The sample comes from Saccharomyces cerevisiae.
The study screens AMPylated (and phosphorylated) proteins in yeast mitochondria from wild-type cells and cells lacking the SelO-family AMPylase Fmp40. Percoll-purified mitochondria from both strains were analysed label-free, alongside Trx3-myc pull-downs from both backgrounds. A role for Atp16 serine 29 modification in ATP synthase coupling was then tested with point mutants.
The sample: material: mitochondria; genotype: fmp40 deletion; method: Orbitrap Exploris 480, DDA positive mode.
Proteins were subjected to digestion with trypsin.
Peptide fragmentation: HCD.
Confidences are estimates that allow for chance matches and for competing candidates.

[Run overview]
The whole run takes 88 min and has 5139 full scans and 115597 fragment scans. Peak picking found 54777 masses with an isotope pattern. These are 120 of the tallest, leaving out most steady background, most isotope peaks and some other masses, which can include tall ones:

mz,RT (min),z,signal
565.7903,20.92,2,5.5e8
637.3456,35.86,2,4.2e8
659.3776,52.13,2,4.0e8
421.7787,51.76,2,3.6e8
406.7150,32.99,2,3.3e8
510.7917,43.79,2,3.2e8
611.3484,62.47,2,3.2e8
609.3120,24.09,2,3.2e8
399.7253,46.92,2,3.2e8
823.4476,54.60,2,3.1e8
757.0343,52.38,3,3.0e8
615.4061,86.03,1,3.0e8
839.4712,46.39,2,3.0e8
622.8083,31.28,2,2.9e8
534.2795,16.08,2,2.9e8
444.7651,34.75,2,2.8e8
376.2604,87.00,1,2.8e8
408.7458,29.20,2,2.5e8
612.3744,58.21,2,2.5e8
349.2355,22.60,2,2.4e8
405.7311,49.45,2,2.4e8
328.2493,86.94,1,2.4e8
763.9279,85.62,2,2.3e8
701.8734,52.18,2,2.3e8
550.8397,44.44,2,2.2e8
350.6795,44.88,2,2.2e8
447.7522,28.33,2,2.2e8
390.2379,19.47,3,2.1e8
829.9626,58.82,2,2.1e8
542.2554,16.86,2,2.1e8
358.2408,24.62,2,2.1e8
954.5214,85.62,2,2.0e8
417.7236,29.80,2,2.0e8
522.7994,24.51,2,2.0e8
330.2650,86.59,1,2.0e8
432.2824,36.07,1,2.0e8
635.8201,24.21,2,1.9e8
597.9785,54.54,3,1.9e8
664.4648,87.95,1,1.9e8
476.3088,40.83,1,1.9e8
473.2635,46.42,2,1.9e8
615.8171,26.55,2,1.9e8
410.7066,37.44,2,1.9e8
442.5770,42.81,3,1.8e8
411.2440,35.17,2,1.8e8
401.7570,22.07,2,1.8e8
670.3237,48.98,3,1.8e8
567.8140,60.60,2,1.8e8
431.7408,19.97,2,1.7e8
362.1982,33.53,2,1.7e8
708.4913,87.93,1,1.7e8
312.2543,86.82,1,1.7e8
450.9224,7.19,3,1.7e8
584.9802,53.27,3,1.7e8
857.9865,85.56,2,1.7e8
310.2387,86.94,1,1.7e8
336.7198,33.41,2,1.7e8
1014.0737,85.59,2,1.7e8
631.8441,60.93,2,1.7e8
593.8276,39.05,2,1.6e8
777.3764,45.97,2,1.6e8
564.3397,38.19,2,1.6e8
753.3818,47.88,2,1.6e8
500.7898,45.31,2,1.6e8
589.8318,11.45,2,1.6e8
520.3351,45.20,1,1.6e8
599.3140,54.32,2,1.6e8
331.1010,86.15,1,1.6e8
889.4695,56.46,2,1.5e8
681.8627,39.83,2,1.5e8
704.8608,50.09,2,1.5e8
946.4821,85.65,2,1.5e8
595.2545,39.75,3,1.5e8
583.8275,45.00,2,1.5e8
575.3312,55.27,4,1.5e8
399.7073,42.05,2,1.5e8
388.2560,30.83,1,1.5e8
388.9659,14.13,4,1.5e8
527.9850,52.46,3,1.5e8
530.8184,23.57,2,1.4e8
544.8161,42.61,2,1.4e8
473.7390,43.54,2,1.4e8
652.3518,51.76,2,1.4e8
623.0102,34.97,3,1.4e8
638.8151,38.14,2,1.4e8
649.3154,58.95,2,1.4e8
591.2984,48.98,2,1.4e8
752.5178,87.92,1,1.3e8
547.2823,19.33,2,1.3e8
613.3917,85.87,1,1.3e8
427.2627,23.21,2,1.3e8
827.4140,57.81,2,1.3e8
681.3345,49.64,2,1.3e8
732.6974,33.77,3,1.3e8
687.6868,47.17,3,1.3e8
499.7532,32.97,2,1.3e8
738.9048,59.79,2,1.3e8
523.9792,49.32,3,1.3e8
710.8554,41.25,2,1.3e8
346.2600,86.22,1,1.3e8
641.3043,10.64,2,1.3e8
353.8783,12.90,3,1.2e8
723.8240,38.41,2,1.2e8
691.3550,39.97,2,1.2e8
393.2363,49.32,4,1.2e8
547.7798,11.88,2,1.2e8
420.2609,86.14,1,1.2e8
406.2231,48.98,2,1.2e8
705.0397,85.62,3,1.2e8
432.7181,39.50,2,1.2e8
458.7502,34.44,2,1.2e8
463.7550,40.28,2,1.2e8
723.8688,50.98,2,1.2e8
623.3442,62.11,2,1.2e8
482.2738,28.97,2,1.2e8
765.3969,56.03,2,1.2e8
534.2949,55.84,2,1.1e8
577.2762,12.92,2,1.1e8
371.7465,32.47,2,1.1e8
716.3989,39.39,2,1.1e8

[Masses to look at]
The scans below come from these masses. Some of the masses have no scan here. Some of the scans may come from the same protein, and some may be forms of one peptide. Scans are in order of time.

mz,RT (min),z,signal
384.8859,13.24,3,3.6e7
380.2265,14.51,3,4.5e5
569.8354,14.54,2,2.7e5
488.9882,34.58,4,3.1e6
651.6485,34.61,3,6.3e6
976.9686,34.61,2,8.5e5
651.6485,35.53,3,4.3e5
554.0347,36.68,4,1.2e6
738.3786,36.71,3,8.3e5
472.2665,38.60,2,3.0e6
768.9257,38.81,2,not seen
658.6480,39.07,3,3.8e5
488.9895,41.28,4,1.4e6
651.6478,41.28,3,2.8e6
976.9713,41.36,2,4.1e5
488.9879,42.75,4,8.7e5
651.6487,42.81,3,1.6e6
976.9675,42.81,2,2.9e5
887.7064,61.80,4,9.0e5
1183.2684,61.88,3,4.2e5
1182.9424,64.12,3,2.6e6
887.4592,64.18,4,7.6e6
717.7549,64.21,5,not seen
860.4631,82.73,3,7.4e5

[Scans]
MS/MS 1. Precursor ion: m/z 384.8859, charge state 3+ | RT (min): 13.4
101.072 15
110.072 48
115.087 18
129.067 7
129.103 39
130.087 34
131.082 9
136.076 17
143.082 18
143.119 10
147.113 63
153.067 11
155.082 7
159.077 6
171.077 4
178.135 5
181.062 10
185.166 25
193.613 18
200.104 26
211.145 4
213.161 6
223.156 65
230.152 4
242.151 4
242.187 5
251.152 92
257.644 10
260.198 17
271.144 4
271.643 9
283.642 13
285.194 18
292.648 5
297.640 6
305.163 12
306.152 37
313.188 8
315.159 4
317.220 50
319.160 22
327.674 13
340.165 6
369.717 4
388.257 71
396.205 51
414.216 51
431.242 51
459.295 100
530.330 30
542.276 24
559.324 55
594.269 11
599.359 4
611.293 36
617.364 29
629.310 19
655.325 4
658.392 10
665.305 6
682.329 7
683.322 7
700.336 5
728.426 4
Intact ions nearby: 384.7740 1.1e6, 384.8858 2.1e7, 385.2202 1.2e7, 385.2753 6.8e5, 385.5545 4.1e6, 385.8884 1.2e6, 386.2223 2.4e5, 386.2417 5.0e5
What it could be: not identified

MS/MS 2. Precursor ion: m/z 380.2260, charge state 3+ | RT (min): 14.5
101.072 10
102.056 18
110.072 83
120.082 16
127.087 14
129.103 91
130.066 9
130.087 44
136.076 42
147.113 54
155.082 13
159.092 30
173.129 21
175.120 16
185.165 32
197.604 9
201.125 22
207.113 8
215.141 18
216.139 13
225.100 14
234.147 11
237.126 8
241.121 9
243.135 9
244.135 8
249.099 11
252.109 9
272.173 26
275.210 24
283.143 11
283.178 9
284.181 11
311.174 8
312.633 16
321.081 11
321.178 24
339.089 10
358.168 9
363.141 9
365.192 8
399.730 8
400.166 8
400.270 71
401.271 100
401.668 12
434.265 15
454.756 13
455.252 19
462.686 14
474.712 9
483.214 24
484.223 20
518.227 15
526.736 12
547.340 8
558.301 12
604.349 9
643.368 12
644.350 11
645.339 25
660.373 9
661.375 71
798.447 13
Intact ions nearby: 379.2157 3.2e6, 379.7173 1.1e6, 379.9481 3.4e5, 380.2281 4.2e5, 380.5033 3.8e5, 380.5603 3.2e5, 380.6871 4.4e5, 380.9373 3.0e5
What it could be:
- LVQHNILSSK (prob. 99%)
Source protein: Mitochondrial MRF1 N(5)-glutamine methyltransferase MTQ1 (MTQ1, P53944)
Peak identities: immonium Q 101.072 | immonium H 110.072 | y1-18 129.103 | y1-17 130.087 | y1 147.113 | a2 185.165 | y2 234.147 | y3 321.178 | int VQH 365.192 | y7^2 399.730 | y4 434.265 | y8-18^2 454.756 | y8-17^2 455.252 | y5 547.340 | y6-18 643.368 | y6-17 644.350 | y6 661.375 | y7 798.447

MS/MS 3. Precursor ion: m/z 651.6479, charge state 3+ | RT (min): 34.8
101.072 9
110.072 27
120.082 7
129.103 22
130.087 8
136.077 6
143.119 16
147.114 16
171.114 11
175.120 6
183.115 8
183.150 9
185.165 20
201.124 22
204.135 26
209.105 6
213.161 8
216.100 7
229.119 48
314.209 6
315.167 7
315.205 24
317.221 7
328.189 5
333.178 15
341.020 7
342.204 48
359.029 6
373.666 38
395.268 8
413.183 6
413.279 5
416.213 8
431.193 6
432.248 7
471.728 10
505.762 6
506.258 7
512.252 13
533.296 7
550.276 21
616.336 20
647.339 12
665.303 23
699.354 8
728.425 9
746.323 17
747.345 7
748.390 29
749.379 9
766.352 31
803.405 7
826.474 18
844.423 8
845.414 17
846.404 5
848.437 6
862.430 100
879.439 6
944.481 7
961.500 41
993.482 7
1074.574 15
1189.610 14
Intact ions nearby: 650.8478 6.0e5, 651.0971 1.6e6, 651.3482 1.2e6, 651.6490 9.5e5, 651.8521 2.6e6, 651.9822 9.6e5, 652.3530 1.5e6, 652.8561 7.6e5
What it could be:
- HEHLNDITNLTN[+0.9840]NFGGR (prob. 90%)
Source protein: Acetolactate synthase small subunit, mitochondrial (ILV6, P25605)
Peak identities: immonium H 110.072 | immonium F 120.082 | y1 175.120 | b6^2 373.666 | b8-18^2 471.728 | y5 550.276 | y6 665.303 | b6 746.323 | y7 766.352 | y8 879.439 | y9 993.482 | y11-18 1189.610

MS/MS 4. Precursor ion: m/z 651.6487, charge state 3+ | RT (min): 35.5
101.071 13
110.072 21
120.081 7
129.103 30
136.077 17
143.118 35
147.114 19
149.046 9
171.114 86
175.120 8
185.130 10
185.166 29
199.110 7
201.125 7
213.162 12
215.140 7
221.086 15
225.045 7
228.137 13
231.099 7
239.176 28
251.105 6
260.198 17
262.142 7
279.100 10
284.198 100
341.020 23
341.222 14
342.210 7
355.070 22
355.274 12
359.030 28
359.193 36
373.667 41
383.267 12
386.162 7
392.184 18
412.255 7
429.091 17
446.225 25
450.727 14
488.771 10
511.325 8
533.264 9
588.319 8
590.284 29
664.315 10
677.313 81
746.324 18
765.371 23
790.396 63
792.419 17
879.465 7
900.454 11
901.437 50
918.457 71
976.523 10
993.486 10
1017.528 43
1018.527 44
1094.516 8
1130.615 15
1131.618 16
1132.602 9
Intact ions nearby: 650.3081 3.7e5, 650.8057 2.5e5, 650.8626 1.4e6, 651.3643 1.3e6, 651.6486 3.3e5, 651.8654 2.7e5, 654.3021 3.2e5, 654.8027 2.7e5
Same precursor as scan 3. A modification may sit on another residue here, which would move the fragments between the two sites. Shared peaks include that scan's b6, b6^2, y1 and y9.
What it could be:
- HEHLNDITN[+0.9840]LTNNFGGR (prob. 80%)
Source protein: Acetolactate synthase small subunit, mitochondrial (ILV6, P25605), if the peptide is right
Peak identities: immonium H 110.072 | immonium F 120.081 | y1 175.120 | b6^2 373.667 | b3-18 386.162 | y6 664.315 | b6 746.324 | y7 765.371 | y9 993.486 | y10 1094.516

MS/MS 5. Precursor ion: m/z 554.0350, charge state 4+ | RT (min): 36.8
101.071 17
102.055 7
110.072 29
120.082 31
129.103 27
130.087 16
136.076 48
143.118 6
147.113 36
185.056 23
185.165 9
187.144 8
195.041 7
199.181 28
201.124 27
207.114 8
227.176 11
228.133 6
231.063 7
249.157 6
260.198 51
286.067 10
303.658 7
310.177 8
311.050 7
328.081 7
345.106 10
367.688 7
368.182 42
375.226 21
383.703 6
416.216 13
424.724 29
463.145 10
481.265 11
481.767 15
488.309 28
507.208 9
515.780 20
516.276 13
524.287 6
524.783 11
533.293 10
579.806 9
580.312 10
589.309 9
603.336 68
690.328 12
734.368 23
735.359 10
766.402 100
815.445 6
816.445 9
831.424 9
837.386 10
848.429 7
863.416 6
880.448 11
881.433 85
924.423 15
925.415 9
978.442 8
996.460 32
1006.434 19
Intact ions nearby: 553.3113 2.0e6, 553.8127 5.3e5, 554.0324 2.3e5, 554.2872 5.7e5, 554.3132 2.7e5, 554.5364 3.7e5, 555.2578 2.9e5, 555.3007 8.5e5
What it could be:
- QRPSHELLSQLSFDQHYK (prob. 99%)
Source protein: [Pyruvate dehydrogenase (acetyl-transferring)] kinase 1, mitochondrial (PKP1, P40530)
Peak identities: a1 101.071 | immonium E 102.055 | immonium H 110.072 | immonium F 120.082 | y1-18 129.103 | y1-17 130.087 | immonium Y 136.076 | y1 147.113 | b5^2 303.658 | y2 310.177 | b6^2 368.182 | b7-17^2 416.216 | b7^2 424.724 | b8^2 481.265 | b9-18^2 515.780 | b9-17^2 516.276 | b9^2 524.783 | b10-18^2 579.806 | b10-18^2 isotope 580.312 | y5 690.328 | b6 735.359 | b7-17 831.424 | y6 837.386 | b7 848.429 | y7 924.423

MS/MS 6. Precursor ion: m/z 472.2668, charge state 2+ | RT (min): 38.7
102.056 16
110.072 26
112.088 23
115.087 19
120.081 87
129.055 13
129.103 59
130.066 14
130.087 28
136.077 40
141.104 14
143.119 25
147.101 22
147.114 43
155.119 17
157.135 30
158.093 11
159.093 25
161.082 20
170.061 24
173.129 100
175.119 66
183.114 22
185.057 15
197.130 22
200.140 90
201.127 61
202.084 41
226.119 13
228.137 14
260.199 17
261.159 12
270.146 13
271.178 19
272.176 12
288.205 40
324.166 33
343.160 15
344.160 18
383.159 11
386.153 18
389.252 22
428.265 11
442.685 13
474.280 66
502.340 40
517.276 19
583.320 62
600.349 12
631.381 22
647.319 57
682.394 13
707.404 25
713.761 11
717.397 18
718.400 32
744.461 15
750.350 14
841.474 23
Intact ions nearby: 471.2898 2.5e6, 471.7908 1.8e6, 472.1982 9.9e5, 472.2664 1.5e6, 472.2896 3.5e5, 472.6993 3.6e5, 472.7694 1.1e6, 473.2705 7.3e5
What it could be: not identified

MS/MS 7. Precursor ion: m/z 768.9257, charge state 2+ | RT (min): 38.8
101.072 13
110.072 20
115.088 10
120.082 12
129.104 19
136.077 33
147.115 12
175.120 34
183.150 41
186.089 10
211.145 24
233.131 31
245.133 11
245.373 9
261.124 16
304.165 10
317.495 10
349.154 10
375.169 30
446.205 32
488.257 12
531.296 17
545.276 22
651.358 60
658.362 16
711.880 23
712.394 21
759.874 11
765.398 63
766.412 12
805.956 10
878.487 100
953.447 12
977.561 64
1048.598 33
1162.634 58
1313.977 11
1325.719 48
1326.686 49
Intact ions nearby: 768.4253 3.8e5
What it could be:
- LPYNAVINPHIER selected as M+1 (prob. 99%)
Source protein: [Pyruvate dehydrogenase (acetyl-transferring)] kinase 1, mitochondrial (PKP1, P40530)
Peak identities: immonium H 110.072 | immonium Y 136.077 | y1 175.120 | a2 183.150 | int NA 186.089 | b2 211.145 | int PY-28 233.131 | int PY 261.124 | y2 304.165 | int YNA 349.154 | int PYN 375.169 | int PYNA 446.205 | b4 488.257 | int PYNAV 545.276 | y5 651.358 | b6 658.362 | y12^2 711.880 | y6 765.398 | y7 878.487 | y8 977.561 | y9 1048.598 | y10 1162.634 | y11 1325.719

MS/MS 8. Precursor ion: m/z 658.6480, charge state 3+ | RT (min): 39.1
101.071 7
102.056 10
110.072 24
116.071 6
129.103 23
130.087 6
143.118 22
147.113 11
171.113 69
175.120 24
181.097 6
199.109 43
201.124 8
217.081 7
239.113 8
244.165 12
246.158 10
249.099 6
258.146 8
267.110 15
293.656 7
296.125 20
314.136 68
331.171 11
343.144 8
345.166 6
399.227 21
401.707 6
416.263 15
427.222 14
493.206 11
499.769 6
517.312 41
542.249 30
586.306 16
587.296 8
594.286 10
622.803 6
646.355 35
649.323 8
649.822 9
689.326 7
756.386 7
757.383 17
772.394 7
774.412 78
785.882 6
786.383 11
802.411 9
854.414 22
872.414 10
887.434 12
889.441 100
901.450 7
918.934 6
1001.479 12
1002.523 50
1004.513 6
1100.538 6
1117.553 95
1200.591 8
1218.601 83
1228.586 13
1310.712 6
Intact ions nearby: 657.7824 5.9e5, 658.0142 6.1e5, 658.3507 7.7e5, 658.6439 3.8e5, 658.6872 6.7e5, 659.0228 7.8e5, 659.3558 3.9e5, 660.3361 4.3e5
What it could be: unknown

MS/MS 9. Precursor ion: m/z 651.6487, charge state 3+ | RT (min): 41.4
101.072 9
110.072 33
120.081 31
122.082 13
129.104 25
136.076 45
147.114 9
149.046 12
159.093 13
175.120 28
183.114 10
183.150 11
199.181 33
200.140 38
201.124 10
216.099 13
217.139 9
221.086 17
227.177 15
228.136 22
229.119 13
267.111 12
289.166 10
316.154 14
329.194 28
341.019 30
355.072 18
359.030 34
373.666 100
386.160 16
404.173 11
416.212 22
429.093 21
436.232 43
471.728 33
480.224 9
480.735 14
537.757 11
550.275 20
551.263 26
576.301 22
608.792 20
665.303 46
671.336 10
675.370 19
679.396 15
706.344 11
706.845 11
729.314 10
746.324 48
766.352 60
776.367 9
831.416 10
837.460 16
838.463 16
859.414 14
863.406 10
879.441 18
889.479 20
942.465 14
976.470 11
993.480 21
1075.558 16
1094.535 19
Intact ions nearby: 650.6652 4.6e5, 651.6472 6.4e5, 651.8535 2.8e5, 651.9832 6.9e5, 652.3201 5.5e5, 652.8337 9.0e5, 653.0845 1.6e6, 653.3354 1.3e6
The same precursor as scan 3, but 7 min later. A modification may sit on another residue here, which would move the fragments between the two sites. The peaks in common include scan 3's b6, b6^2, y1, y6, y7, y8 and y9.
What it could be:
- HEHLNDITNLTNN[+0.9840]FGGR (prob. 85%)
- HEHLNDITNLTN[+0.9840]NFGGR (prob. 15%)
Source protein: Acetolactate synthase small subunit, mitochondrial (ILV6, P25605)
Peak identities for the first candidate: immonium H 110.072 | immonium F 120.081 | y1 175.120 | int LN-28 200.140 | int DI-28 201.124 | int TN 216.099 | int LN 228.136 | int DI 229.119 | b2 267.111 | y3 289.166 | b5^2 316.154 | b6^2 373.666 | b3-18 386.160 | b3 404.173 | y4 436.232 | b8-18^2 471.728 | int HLND 480.224 | b8^2 480.735 | b9^2 537.757 | y5 551.263 | y6 665.303 | b6-17 729.314 | b6 746.324 | y7 766.352 | a7 831.416 | b7 859.414 | y8 879.441 | b8-18 942.465 | y9-17 976.470 | y9 993.480 | y10 1094.535

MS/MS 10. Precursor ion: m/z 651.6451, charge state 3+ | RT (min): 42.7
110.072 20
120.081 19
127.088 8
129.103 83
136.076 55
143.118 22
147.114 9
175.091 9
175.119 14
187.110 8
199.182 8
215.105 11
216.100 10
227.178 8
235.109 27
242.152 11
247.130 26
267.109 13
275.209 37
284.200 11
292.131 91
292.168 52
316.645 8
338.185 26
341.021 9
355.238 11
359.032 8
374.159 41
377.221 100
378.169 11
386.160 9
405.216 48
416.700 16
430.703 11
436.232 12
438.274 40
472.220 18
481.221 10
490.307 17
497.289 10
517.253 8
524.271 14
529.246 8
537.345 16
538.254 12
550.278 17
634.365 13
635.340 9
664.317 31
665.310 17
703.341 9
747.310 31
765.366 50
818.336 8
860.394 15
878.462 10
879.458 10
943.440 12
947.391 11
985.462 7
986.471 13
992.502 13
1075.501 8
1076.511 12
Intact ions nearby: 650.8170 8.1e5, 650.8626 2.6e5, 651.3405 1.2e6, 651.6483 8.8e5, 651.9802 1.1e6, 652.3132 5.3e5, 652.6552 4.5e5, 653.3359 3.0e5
Same precursor as scan 9. A modification may sit on another residue here, which would move the fragments between the two sites. Recurring here: scan 9's b2, y1 and y4.
What it could be:
- HEHLN[+0.9840]DITNLTNNFGGR (prob. 98%)
Source protein: Acetolactate synthase small subunit, mitochondrial (ILV6, P25605)
Peak identities: immonium H 110.072 | immonium F 120.081 | y1 175.119 | b2 267.109 | b5^2 316.645 | b6^2 374.159 | b3-18 386.160 | b7^2 430.703 | y4 436.232 | b8-18^2 472.220 | b8^2 481.221 | b4 517.253 | b9-18^2 529.246 | b9^2 538.254 | y5 550.278 | y6 664.317 | b6 747.310 | y7 765.366 | b7 860.394 | y8 878.462 | y8 isotope 879.458 | b8-18 943.440 | y9 992.502 | b9 1075.501 | y10-17 1076.511

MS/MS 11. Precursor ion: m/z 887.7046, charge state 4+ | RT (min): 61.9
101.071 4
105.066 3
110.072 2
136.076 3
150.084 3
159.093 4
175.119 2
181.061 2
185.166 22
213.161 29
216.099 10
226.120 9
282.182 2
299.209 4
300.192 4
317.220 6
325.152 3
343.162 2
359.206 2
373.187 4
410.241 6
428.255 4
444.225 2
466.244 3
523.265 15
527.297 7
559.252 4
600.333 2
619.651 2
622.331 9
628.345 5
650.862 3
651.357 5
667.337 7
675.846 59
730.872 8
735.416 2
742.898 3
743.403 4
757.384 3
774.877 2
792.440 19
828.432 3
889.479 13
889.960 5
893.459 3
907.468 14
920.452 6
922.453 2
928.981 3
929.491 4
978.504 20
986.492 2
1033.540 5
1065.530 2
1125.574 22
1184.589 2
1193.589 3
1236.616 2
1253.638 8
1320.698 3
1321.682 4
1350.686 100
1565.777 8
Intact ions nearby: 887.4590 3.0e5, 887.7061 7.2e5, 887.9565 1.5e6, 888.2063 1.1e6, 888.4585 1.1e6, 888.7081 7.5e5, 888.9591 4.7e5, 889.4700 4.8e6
What it could be:
- HATRPPLPTLDTPSWN[+0.9840]ANSAVSSIIYETPAPSR (prob. 40%)
Source protein: Acetolactate synthase small subunit, mitochondrial (ILV6, P25605), if the peptide is right
Peak identities: immonium H 110.072 | immonium Y 136.076 | immonium W 159.093 | y1 175.119 | y3 359.206 | b4 466.244 | y5 527.297 | b11^2 600.333 | b17^3 619.651 | y6 628.345 | b12^2 650.862 | b14^2 742.898 | b14^2 isotope 743.403 | y7 757.384 | b16^2 893.459 | y8 920.452 | b17^2 928.981 | y9 1033.540 | y12 1320.698

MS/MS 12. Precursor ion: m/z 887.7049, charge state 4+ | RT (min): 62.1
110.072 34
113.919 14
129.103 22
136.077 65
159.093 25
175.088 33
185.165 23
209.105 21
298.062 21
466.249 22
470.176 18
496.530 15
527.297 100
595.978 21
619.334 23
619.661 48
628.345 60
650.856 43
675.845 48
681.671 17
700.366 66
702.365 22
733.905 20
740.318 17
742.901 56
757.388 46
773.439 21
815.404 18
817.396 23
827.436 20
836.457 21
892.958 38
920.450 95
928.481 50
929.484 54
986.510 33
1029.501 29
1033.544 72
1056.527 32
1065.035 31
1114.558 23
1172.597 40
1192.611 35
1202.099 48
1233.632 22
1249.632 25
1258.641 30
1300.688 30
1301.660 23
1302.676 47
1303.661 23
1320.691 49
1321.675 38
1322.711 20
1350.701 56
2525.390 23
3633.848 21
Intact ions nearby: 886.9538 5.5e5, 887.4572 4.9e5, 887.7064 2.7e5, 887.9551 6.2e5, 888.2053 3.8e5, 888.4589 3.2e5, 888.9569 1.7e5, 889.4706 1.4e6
What it could be:
- HATRPPLPTLDTPSWNAN[+0.9840]SAVSSIIYETPAPSR (prob. 95%)
Source protein: Acetolactate synthase small subunit, mitochondrial (ILV6, P25605)
Peak identities: immonium H 110.072 | immonium Y 136.077 | immonium W 159.093 | b2 209.105 | b4 466.249 | y5 527.297 | y6 628.345 | b12^2 650.856 | b14-18^2 733.905 | b14^2 742.901 | y7 757.388 | b7 773.439 | b15-17^2 827.436 | b16^2 892.958 | y8 920.450 | b17^2 928.481 | b19^2 1029.501 | y9 1033.544 | b20-17^2 1056.527 | b20^2 1065.035 | b21^2 1114.558 | y11 1233.632 | b24-17^2 1249.632 | b12 1300.688 | y12-18 1302.676 | y12-17 1303.661 | y12 1320.691

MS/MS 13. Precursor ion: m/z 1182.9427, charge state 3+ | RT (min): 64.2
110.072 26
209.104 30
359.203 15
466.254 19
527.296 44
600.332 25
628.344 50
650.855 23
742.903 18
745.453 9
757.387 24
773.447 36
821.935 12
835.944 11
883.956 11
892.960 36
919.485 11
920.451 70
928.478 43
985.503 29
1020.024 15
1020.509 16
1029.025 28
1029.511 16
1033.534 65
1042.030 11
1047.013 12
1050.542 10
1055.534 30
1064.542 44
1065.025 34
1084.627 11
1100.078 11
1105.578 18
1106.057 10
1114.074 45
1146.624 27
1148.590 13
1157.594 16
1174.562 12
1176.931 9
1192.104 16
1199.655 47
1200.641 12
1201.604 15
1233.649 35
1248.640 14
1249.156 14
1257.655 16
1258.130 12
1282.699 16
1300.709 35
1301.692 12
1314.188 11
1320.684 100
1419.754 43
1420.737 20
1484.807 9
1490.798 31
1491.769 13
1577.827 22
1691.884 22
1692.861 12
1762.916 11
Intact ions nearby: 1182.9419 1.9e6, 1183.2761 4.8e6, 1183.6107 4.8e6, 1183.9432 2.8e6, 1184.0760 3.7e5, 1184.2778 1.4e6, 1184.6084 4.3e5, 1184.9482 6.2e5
Against scan 12, the neutral mass is about 0.98 Da lighter. Shared peaks include scan 12's b17^2, y5, y6, y7, y8, y9, y11 and y12. Shifted by that mass, divided by the ion's charge: scan 12's b19^2 to 1029.025, b20^2 to 1064.542, b21^2 to 1114.074.
What it could be:
- HATRPPLPTLDTPSWNANSAVSSIIYETPAPSR (prob. 99%)
Source protein: Acetolactate synthase small subunit, mitochondrial (ILV6, P25605)
Peak identities: immonium H 110.072 | b2 209.104 | y3 359.203 | b4 466.254 | y5 527.296 | b11^2 600.332 | y6 628.344 | b12^2 650.855 | b14^2 742.903 | a7 745.453 | y7 757.387 | b7 773.447 | b15^2 835.944 | b16-18^2 883.956 | b16^2 892.960 | b17-18^2 919.485 | y8 920.451 | b17^2 928.478 | b18^2 985.503 | b19-18^2 1020.024 | b19-17^2 1020.509 | b19^2 1029.025 | y9 1033.534 | b20-18^2 1055.534 | b20^2 1064.542 | b10 1084.627 | b21^2 1114.074 | y10 1146.624 | b22-18^2 1148.590 | b22^2 1157.594 | precursor-18^3 1176.931 | b23-18^2 1192.104 | b11 1199.655 | y11 1233.649 | b24-18^2 1248.640 | b24^2 1257.655 | b12-18 1282.699 | b12 1300.709 | b25^2 1314.188 | y12 1320.684 | y13 1419.754 | b14 1484.807 | y14 1490.798 | y15 1577.827 | y16 1691.884 | y17 1762.916

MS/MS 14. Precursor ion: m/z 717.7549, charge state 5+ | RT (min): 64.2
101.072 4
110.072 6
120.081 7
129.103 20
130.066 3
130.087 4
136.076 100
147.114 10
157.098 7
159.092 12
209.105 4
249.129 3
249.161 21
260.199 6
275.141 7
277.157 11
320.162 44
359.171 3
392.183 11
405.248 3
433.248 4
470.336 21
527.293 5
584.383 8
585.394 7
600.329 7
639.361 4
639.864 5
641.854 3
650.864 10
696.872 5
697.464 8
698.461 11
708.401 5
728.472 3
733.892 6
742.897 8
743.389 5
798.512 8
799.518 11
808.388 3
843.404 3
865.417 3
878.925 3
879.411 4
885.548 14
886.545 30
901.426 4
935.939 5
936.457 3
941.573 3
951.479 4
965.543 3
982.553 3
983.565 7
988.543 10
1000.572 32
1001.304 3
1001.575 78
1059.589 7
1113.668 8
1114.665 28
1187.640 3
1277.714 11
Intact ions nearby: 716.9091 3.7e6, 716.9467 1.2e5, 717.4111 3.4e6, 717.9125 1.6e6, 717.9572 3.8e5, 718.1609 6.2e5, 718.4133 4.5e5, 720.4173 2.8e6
What it could be: no reliable match

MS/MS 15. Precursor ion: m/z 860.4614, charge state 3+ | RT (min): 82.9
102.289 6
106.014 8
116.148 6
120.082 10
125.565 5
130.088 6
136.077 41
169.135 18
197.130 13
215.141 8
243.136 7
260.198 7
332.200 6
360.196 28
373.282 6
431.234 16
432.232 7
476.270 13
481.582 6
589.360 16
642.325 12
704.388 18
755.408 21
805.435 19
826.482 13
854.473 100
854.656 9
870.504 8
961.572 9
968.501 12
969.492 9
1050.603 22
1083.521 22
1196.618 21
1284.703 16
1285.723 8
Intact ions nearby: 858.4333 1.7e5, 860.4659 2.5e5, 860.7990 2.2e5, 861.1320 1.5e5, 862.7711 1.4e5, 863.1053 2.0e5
What it could be:
- RQIEDLVPVYAVLDYTN[+0.9840]SEIIK (prob. 99%)
Source protein: Acetolactate synthase small subunit, mitochondrial (ILV6, P25605)
Peak identities: y1-17 130.088 | immonium Y 136.077 | int VP-28 169.135 | int VP 197.130 | int IE-28 215.141 | int IE 243.136 | y2 260.198 | int PVY 360.196 | y3 373.282 | int PVYA 431.234 | b8^2 476.270 | y5 589.360 | b5 642.325 | y6 704.388 | b6 755.408 | y7 805.435 | a7 826.482 | b7 854.473 | y8 968.501 | b9 1050.603 | y9 1083.521 | y10 1196.618 | b11 1284.703

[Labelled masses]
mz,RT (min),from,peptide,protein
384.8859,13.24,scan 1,unassigned,-
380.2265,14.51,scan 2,LVQHNILSSK,MTQ1
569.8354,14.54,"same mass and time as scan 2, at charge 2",LVQHNILSSK,MTQ1
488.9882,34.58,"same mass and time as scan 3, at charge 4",HEHLNDITNLTN[+0.9840]NFGGR,ILV6
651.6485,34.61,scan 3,HEHLNDITNLTN[+0.9840]NFGGR,ILV6
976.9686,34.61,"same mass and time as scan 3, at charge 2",HEHLNDITNLTN[+0.9840]NFGGR,ILV6
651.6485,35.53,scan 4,HEHLNDITN[+0.9840]LTNNFGGR (uncertain),"ILV6, if the peptide is right"
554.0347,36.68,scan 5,QRPSHELLSQLSFDQHYK,PKP1
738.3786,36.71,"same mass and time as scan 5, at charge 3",QRPSHELLSQLSFDQHYK,PKP1
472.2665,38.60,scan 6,unassigned,-
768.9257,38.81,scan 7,LPYNAVINPHIER selected as M+1,PKP1
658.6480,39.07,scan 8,unassigned,-
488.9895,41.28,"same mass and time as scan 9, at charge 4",HEHLNDITNLTNN[+0.9840]FGGR (site uncertain),ILV6
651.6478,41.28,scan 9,HEHLNDITNLTNN[+0.9840]FGGR (site uncertain),ILV6
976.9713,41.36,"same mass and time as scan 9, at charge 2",HEHLNDITNLTNN[+0.9840]FGGR (site uncertain),ILV6
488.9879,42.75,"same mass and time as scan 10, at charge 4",HEHLN[+0.9840]DITNLTNNFGGR,ILV6
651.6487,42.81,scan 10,HEHLN[+0.9840]DITNLTNNFGGR,ILV6
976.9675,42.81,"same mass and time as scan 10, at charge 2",HEHLN[+0.9840]DITNLTNNFGGR,ILV6
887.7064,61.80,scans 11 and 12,HATRPPLPTLDTPSWNAN[+0.9840]SAVSSIIYETPAPSR,ILV6
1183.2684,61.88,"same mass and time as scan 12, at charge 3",HATRPPLPTLDTPSWNAN[+0.9840]SAVSSIIYETPAPSR,ILV6
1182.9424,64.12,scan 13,HATRPPLPTLDTPSWNANSAVSSIIYETPAPSR,ILV6
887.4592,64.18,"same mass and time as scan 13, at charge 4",HATRPPLPTLDTPSWNANSAVSSIIYETPAPSR,ILV6
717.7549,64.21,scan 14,unassigned,-
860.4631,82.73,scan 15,RQIEDLVPVYAVLDYTN[+0.9840]SEIIK,ILV6

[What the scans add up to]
- Scans 3, 9, 10, 12, 13 and 15: 3 peptides of Acetolactate synthase small subunit, mitochondrial (ILV6, P25605). These scans cover residues 40-72, 137-158 and 219-235 of its 309 residues. Scans 4 and 11 may belong here too.
- Scans 5 and 7: 2 peptides of [Pyruvate dehydrogenase (acetyl-transferring)] kinase 1, mitochondrial (PKP1, P40530). These scans cover residues 19-36 and 98-110 of its 394 residues.